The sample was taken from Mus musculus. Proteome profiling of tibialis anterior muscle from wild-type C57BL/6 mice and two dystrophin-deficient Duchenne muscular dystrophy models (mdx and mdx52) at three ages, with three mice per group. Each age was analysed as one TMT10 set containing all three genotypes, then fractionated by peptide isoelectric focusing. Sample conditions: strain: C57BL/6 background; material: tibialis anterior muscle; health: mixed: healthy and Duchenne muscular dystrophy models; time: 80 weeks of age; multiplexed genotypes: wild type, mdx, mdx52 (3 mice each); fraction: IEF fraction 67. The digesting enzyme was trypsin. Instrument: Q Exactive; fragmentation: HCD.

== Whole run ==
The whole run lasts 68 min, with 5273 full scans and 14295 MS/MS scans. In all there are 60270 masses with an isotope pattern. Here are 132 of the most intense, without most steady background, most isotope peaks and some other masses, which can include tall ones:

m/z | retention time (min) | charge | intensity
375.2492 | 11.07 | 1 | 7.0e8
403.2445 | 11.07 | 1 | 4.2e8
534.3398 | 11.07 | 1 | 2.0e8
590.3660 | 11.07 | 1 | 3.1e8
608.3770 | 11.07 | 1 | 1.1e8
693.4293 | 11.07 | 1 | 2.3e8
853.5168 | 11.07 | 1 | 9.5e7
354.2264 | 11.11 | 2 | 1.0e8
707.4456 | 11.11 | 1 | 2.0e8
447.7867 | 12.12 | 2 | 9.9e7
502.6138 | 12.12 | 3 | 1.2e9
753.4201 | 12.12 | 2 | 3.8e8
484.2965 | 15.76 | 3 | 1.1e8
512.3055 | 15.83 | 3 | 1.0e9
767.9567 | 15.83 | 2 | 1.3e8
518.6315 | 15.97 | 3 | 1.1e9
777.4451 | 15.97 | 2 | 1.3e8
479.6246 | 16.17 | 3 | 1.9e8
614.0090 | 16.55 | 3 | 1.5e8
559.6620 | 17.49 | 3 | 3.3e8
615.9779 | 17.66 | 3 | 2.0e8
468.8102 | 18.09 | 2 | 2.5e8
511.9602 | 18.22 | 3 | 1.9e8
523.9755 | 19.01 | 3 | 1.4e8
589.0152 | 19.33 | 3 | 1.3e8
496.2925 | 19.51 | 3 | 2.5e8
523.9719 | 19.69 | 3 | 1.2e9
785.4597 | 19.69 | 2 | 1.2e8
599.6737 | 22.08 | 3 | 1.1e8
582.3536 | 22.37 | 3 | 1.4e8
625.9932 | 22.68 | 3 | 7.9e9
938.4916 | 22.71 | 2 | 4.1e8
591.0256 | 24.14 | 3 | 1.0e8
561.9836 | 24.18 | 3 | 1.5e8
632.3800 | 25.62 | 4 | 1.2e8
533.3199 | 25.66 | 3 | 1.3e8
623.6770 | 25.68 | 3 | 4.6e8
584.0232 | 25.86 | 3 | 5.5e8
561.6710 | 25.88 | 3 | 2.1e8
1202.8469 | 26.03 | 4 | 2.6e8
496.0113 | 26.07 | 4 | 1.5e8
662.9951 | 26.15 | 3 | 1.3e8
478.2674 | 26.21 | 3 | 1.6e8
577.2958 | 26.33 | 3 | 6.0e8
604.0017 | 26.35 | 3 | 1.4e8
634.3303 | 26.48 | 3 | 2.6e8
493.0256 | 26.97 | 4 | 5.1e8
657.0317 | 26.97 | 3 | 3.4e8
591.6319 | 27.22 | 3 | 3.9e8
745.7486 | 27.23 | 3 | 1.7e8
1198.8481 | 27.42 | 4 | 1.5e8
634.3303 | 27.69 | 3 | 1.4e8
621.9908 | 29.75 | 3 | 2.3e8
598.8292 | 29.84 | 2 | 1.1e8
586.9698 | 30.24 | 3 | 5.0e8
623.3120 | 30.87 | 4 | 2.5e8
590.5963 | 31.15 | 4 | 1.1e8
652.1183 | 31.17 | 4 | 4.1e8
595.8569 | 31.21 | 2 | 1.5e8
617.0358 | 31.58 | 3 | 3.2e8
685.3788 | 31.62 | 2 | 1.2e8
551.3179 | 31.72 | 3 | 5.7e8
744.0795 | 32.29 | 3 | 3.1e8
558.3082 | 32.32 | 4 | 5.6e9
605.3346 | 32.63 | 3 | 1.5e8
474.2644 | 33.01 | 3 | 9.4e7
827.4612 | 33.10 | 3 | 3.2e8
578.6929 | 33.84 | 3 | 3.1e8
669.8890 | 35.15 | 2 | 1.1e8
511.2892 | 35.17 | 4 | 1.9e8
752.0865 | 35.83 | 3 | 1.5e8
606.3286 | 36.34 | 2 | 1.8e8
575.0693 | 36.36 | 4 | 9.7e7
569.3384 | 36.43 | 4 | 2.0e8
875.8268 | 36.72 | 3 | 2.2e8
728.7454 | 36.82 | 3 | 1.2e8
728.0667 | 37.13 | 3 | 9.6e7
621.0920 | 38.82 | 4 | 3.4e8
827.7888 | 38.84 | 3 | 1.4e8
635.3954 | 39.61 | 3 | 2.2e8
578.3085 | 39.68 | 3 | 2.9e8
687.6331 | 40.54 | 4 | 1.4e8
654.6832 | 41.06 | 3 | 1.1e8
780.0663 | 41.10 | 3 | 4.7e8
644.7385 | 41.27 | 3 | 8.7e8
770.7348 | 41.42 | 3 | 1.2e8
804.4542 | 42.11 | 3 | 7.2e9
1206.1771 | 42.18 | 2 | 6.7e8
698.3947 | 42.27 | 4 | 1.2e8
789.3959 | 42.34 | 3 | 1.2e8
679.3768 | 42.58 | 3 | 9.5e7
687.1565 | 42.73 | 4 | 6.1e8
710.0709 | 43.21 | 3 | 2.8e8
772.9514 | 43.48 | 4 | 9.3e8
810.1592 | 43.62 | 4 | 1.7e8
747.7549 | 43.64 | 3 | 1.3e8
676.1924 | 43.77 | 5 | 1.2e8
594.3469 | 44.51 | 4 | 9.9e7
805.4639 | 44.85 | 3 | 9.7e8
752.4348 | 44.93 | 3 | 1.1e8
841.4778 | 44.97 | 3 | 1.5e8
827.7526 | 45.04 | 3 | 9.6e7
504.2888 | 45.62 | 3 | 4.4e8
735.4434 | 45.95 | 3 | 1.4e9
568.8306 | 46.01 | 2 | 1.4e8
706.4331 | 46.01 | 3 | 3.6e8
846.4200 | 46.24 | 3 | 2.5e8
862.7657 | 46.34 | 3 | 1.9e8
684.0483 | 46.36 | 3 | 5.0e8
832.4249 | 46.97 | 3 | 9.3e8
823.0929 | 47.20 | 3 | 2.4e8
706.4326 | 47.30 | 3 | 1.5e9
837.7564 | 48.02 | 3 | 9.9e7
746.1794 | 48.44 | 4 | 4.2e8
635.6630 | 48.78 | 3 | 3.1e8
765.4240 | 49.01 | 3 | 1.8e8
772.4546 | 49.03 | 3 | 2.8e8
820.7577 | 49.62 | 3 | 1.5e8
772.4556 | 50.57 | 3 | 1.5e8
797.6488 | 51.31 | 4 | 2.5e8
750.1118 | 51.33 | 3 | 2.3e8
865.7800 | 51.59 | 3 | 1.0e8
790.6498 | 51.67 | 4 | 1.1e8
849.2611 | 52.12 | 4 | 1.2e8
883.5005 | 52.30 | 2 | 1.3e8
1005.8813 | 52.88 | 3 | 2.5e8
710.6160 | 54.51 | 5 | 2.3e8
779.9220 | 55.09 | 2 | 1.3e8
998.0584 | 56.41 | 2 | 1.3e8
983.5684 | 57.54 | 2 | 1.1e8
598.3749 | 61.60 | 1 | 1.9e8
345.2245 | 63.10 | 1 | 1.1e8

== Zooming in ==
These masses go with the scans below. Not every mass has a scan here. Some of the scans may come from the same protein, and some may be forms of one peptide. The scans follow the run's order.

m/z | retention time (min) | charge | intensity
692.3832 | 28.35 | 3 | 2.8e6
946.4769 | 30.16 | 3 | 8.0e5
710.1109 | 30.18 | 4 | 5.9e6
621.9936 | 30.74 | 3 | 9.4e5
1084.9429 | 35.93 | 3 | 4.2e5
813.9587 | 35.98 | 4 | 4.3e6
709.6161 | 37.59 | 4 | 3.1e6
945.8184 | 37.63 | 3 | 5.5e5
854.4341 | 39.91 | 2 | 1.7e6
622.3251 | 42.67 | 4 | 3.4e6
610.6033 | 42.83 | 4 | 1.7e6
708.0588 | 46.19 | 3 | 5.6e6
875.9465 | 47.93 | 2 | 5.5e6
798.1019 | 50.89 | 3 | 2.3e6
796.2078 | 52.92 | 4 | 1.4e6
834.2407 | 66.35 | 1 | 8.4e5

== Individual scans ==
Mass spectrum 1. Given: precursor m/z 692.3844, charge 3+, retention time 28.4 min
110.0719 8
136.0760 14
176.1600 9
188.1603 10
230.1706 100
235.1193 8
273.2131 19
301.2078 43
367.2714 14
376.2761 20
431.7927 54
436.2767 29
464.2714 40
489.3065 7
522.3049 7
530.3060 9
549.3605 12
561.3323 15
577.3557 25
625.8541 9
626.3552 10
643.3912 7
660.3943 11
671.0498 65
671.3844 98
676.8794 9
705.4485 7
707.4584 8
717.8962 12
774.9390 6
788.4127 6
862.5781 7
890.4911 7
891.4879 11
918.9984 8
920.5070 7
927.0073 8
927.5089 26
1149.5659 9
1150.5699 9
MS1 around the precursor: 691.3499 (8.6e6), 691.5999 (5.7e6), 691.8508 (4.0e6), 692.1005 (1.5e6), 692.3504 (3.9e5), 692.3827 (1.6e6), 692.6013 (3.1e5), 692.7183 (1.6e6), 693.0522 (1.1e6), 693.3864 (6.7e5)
Rank 1: [+229.1629]-AYLM[+15.9949]TEGSDEK[+229.1629]K[+229.1629] - confident
Interpreted peaks: y1 at 376.28; y2++ at 367.27; y3 at 862.58; y3++ at 431.79; y4++ at 489.31; y6++ at 561.33; y7++ at 625.85; b1 at 301.21; b2 at 464.27; b3 at 577.36; b4-CH4SO at 660.39; b9-CH4SO at 1149.57; a1 at 273.21; a2 at 436.28; a3 at 549.36; precursor-CH4SO+++ at 671.05; imm(Y) at 136.08; whole tag at 230.17; y7++ iso1 at 626.36; precursor-CH4SO+++ iso1 at 671.38; b9-CH4SO iso1 at 1150.57

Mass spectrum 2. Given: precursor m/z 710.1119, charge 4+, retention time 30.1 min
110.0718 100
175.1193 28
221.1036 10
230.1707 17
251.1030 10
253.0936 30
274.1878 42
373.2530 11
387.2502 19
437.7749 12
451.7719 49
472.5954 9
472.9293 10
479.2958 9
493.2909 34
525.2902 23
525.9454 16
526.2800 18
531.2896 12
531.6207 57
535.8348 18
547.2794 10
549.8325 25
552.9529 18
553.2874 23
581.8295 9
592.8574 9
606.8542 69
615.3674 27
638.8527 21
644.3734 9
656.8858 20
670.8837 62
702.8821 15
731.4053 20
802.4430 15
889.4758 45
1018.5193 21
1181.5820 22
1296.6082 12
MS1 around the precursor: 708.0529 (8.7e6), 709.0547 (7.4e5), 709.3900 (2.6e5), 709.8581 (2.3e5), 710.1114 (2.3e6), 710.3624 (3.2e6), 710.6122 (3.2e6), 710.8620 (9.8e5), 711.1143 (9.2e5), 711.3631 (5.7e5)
Rank 1: [+229.1629]-GK[+229.1629]EEM[+15.9949]LNQHDYESASLQEVR - confident
Interpreted peaks: y1 at 175.12; y2 at 274.19; y4 at 531.29; y5 at 644.37; y6 at 731.41; y7 at 802.44; y8 at 889.48; y9 at 1018.52; y10 at 1181.58; y11 at 1296.61; b3++ at 387.25; b4++ at 451.77; b5++ at 525.29; b6++ at 581.83; b7++ at 638.85; b8++ at 702.88; b10+++ at 552.95; internal-HD at 253.09; imm(H) at 110.07; whole tag at 230.17; b10+++ iso1 at 553.29

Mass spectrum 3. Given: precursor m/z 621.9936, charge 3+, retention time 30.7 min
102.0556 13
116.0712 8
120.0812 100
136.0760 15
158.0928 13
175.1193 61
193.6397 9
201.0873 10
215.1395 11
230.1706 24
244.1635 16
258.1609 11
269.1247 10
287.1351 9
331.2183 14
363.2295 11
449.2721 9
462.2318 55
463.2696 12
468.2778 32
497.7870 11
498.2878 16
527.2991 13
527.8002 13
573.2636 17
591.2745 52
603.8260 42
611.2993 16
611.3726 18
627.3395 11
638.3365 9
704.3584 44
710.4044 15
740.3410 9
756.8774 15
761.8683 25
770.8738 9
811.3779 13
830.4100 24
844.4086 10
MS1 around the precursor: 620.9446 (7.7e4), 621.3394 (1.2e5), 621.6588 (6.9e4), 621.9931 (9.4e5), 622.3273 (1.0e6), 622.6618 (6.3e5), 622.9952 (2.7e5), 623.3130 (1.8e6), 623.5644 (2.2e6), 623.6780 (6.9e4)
Rank 1: [+229.1629]-RELPAEQAEYC[+57.0215]IR - confident
Interpreted peaks: y1 at 175.12; y4 at 611.30; y5 at 740.34; y6 at 811.38; b1++ at 193.64; b2++ at 258.16; b4++ at 363.23; b6++ at 463.27; b7++ at 527.30; b9++ at 627.34; y1-NH3 at 158.09; b2-NH3 at 498.29; b3-NH3 at 611.37; imm(E) at 102.06; imm(Y) at 136.08; whole tag at 230.17; b7++ iso1 at 527.80

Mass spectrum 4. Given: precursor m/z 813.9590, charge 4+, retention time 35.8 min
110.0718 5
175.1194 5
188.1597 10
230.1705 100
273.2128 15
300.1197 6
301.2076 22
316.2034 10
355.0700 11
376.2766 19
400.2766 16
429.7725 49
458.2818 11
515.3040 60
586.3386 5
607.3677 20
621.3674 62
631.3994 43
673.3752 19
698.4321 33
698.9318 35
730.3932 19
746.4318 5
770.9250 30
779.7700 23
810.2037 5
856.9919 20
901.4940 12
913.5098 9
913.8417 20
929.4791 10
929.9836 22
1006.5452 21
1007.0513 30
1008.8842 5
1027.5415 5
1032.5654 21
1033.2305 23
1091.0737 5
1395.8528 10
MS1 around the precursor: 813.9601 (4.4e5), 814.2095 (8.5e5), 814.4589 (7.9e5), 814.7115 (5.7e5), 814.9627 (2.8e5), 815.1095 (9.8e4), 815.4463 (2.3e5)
Rank 1: [+229.1629]-AVN[+0.9840]ASGPGK[+229.1629]PSDTSEPVLVEARPGTK[+229.1629] - confident
Interpreted peaks: y1 at 376.28; y4 at 631.40; y4++ at 316.20; y6++ at 429.77; y11 at 1395.85; y11++ at 698.43; y14++ at 856.99; y17++ at 1006.55; y23+++ at 913.51; b1 at 301.21; b2 at 400.28; b3 at 515.30; b4 at 586.34; b5 at 673.38; b6 at 730.39; b9++ at 621.37; b12++ at 770.93; b15++ at 929.48; b17++ at 1027.54; a1 at 273.21; internal-PSD at 300.12; whole tag at 230.17; y11++ iso1 at 698.93; y23+++ iso1 at 913.84; y17++ iso1 at 1007.05

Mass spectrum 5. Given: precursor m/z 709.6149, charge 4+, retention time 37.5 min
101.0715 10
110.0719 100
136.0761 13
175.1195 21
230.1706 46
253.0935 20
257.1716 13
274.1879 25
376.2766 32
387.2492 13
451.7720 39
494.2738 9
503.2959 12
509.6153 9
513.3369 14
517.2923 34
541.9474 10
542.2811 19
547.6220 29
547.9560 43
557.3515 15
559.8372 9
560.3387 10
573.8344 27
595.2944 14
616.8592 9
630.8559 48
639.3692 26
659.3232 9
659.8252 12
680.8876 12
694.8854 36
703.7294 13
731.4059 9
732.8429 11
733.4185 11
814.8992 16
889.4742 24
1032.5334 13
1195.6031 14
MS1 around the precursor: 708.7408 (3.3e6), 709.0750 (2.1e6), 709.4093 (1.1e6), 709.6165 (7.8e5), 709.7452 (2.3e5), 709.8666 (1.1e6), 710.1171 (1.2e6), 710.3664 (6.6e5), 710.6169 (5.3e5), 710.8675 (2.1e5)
Compared with scan 2, this peptide measures about 1.99 Da lighter. Shared peaks include scan 2's b3++, b4++, y1, y2, y6 and y8.
Rank 1: [+229.1629]-GK[+229.1629]EEMLNQHDYE[+14.0157]SASLQEVR - fairly confident
Interpreted peaks: y1 at 175.12; y2 at 274.19; y6 at 731.41; y8 at 889.47; y9 at 1032.53; y10 at 1195.60; b3++ at 387.25; b4++ at 451.77; b5++ at 517.29; b6++ at 573.83; b7++ at 630.86; b8++ at 694.89; b10+++ at 547.62; internal-HD at 253.09; imm(Q) at 101.07; imm(H) at 110.07; imm(Y) at 136.08; whole tag at 230.17; b10+++ iso1 at 547.96

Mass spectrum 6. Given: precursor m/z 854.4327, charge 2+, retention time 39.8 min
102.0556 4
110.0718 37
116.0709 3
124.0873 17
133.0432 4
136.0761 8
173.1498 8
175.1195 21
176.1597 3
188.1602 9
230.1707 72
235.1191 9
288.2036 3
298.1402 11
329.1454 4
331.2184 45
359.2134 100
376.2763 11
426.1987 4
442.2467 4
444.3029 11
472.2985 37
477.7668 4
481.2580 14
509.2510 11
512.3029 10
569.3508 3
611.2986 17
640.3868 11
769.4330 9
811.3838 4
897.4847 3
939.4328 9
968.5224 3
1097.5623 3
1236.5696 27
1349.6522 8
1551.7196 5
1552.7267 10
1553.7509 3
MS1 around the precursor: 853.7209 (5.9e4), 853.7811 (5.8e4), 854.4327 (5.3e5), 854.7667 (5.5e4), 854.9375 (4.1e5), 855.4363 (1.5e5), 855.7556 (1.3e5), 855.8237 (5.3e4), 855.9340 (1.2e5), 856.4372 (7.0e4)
Against scan 3, the neutral mass is about 156.11 Da lighter. The peaks in common include scan 3's y1, y4 and y6.
Rank 1: [+229.1629]-ELPAEQAEYC[+57.0215]IR - confident
Interpreted peaks: y1 at 175.12; y2 at 288.20; y4 at 611.30; y6 at 811.38; y7 at 939.43; y10 at 1236.57; y11 at 1349.65; b1 at 359.21; b2 at 472.30; b3 at 569.35; b4 at 640.39; b5 at 769.43; b6 at 897.48; b7 at 968.52; b8 at 1097.56; a1 at 331.22; a2 at 444.30; internal-PAE at 298.14; internal-AEQ at 329.15; internal-PAEQ at 426.20; imm(E) at 102.06; imm(C(cam)) at 133.04; imm(Y) at 136.08; whole tag at 230.17

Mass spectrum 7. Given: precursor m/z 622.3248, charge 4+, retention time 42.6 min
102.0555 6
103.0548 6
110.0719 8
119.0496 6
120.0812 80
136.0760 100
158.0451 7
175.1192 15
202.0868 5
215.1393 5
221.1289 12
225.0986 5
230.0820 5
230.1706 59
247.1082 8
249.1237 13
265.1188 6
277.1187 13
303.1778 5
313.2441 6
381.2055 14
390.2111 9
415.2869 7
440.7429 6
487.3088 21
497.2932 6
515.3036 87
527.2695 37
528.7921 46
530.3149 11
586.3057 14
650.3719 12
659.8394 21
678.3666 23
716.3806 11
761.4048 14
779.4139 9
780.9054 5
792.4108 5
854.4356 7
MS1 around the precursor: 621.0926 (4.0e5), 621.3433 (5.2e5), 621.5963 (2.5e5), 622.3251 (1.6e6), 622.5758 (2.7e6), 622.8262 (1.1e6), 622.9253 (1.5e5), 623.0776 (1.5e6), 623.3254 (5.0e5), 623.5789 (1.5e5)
Rank 1: [+229.1629]-GK[+100.0160]YTFEIFDGK[+229.1629]DSHQR - fairly confident
Interpreted peaks: y1 at 175.12; y2 at 303.18; y4 at 527.27; y7++ at 528.79; y8++ at 586.31; y9++ at 659.84; y10++ at 716.38; y11++ at 780.91; y12++ at 854.44; b2 at 515.30; b3 at 678.37; b4 at 779.41; b4++ at 390.21; b2-H2O at 497.29; b4-H2O at 761.40; b4-H2O++ at 381.21; a2 at 487.31; a3 at 650.37; internal-TF-CO at 221.13; internal-SH at 225.10; internal-YT-H2O at 247.11; internal-TF at 249.12; internal-YT at 265.12; internal-FE at 277.12; internal-GK[+229.1629] at 415.29; internal-DGK[+229.1629] at 530.31; imm(E) at 102.06; imm(H) at 110.07; imm(F) at 120.08; imm(Y) at 136.08; whole tag at 230.17

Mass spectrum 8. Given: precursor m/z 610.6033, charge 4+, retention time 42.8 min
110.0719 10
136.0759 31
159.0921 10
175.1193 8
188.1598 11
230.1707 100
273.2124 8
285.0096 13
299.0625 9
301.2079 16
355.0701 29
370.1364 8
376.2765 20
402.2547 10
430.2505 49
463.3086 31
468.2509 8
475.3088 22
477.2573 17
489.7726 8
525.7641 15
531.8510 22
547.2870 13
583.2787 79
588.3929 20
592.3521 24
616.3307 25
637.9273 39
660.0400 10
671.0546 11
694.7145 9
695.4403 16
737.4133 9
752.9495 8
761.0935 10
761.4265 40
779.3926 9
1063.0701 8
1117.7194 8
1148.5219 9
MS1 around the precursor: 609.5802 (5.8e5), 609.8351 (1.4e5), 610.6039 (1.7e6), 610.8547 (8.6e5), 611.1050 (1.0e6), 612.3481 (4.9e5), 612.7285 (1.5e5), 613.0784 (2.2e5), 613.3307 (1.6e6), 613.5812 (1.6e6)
Rank 1: [+229.1629]-AEWYRDDVLLK[+229.1629]ESK[+229.1629] - confident
Interpreted peaks: y1 at 376.28; y2 at 463.31; y3 at 592.35; y4++ at 475.31; y5++ at 531.85; y6++ at 588.39; y7++ at 637.93; y8++ at 695.44; y9++ at 752.95; b1 at 301.21; b2 at 430.25; b3 at 616.33; b4 at 779.39; b5++ at 468.25; b6++ at 525.76; b7++ at 583.28; b7-NH3 at 1148.52; a1 at 273.21; a2 at 402.25; imm(Y) at 136.08; imm(W) at 159.09; whole tag at 230.17

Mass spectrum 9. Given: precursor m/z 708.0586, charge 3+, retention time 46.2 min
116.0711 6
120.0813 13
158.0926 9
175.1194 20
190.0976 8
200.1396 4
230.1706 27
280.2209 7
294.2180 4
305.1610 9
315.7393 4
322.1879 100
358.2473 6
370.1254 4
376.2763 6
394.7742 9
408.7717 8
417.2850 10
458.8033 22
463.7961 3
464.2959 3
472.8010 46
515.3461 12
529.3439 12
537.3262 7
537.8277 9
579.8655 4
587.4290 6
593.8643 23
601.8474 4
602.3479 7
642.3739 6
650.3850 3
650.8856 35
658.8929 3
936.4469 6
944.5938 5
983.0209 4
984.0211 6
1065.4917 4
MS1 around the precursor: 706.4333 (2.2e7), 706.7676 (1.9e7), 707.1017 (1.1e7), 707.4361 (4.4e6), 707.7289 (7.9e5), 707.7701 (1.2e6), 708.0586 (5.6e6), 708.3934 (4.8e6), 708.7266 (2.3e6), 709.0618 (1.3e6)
Rank 1: [+229.1629]-K[+229.1629]AGTQIENIE[+14.0157]EDFR - tentative; [+229.1629]-K[+229.1629]AGTQIENIEE[+14.0157]DFR - tentative; [+229.1629]-K[+229.1629]AGTQIENIEED[+14.0157]FR - doubtful
The fragments leave the site open.
Interpreted peaks under the best match: y1 at 175.12; y2 at 322.19; y7 at 936.45; y8 at 1065.49; b1 at 587.43; b1++ at 294.22; b3++ at 358.25; b4++ at 408.77; b5 at 944.59; b5++ at 472.80; b6++ at 529.34; b7++ at 593.86; b8++ at 650.89; y1-NH3 at 158.09; y2-NH3 at 305.16; b5-H2O++ at 463.80; b8-NH3++ at 642.37; imm(F) at 120.08; whole tag at 230.17; b5-H2O++ iso1 at 464.30

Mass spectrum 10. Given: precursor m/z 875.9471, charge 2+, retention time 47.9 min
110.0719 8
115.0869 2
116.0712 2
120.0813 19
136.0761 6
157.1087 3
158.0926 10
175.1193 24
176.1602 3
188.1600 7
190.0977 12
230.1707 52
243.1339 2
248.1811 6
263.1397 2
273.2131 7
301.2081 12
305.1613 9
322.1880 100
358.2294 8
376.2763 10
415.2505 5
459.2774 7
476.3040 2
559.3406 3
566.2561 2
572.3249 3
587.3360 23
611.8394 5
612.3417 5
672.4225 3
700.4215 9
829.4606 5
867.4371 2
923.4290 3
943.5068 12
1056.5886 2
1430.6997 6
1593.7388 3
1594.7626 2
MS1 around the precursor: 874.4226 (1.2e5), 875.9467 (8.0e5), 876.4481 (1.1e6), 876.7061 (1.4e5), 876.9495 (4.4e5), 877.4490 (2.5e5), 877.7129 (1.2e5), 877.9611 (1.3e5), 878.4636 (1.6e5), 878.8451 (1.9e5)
Rank 1: [+229.1629]-AGTQIENIEEDFR - confident
Interpreted peaks: y1 at 175.12; y2 at 322.19; y4 at 566.26; b1 at 301.21; b2 at 358.23; b3 at 459.28; b4 at 587.34; b5 at 700.42; b6 at 829.46; b7 at 943.51; b8 at 1056.59; y1-H2O at 157.11; y1-NH3 at 158.09; y2-NH3 at 305.16; a1 at 273.21; a4 at 559.34; a5 at 672.42; precursor-NH3++ at 867.44; internal-IE at 243.13; imm(F) at 120.08; whole tag at 230.17

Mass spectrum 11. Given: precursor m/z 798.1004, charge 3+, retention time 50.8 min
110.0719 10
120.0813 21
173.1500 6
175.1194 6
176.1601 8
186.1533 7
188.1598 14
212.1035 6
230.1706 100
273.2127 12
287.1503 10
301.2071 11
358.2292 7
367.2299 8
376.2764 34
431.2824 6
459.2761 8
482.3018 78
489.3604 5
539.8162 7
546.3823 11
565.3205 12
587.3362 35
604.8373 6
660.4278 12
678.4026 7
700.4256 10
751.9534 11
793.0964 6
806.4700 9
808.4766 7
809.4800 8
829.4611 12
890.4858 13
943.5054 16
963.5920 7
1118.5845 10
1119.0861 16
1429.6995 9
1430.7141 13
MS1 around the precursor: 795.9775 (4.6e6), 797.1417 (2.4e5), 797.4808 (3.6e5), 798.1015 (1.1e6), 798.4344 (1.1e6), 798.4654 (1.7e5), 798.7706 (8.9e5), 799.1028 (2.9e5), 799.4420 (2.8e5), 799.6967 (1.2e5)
Compared with scan 10, this peptide measures about 641.40 Da heavier. The peaks in common include scan 10's b1, b2, b3, b4, b5, b6 and b7. Shifted by that mass: that scan's y2 to 963.59 (y6 here).
Rank 1: [+229.1629]-AGTQIENIEEDFRNGLK[+229.1629] - confident
Interpreted peaks: y1 at 376.28; y2 at 489.36; y3 at 546.38; y4 at 660.43; y6 at 963.59; y6++ at 482.30; y7++ at 539.82; b1 at 301.21; b2 at 358.23; b3 at 459.28; b4 at 587.34; b5 at 700.43; b6 at 829.46; b7 at 943.51; b11 at 1429.70; a1 at 273.21; a3 at 431.28; imm(F) at 120.08; whole tag at 230.17; b11 iso1 at 1430.71

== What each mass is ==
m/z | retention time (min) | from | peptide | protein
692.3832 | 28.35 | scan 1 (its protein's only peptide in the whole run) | [+229.1629]-AYLM[+15.9949]TEGSDEK[+229.1629]K[+229.1629] | Mfn1 (rests on one peptide)
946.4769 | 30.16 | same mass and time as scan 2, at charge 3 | [+229.1629]-GK[+229.1629]EEM[+15.9949]LNQHDYESASLQEVR | Actn3
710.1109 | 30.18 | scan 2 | [+229.1629]-GK[+229.1629]EEM[+15.9949]LNQHDYESASLQEVR | Actn3
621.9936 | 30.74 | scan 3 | [+229.1629]-RELPAEQAEYC[+57.0215]IR | Actn3
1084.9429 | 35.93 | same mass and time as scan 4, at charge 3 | [+229.1629]-AVN[+0.9840]ASGPGK[+229.1629]PSDTSEPVLVEARPGTK[+229.1629] | Myom2
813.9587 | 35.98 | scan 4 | [+229.1629]-AVN[+0.9840]ASGPGK[+229.1629]PSDTSEPVLVEARPGTK[+229.1629] | Myom2
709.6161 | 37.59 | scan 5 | [+229.1629]-GK[+229.1629]EEMLNQHDYE[+14.0157]SASLQEVR | Actn3
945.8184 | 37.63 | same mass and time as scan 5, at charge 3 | [+229.1629]-GK[+229.1629]EEMLNQHDYE[+14.0157]SASLQEVR | Actn3
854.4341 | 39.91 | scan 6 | [+229.1629]-ELPAEQAEYC[+57.0215]IR | Actn3
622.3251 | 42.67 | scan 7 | [+229.1629]-GK[+100.0160]YTFEIFDGK[+229.1629]DSHQR | Myom2
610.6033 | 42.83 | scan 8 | [+229.1629]-AEWYRDDVLLK[+229.1629]ESK[+229.1629] | Myom2
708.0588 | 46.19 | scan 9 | [+229.1629]-K[+229.1629]AGTQIENIE[+14.0157]EDFR (site uncertain) | Actn3 (or a close relative)
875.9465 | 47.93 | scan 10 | [+229.1629]-AGTQIENIEEDFR | Actn3 (or a close relative)
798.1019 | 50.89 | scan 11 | [+229.1629]-AGTQIENIEEDFRNGLK[+229.1629] | Actn3 (or a close relative)
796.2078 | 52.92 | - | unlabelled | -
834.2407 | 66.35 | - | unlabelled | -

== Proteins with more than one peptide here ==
- Scans 2, 3, 5, 6, 9, 10 and 11: 6 peptides of Alpha-actinin-3 (Actn3, O88990). These scans cover residues 60-77, 425-444 and 858-870 of its 900 residues. 3 of the peptides could also come from a close relative.
- Scans 4, 7 and 8: 3 peptides of Myomesin 2 (Myom2, Q14BI5). These scans cover residues 314-327, 889-914 and 1299-1314 of its 1463 residues.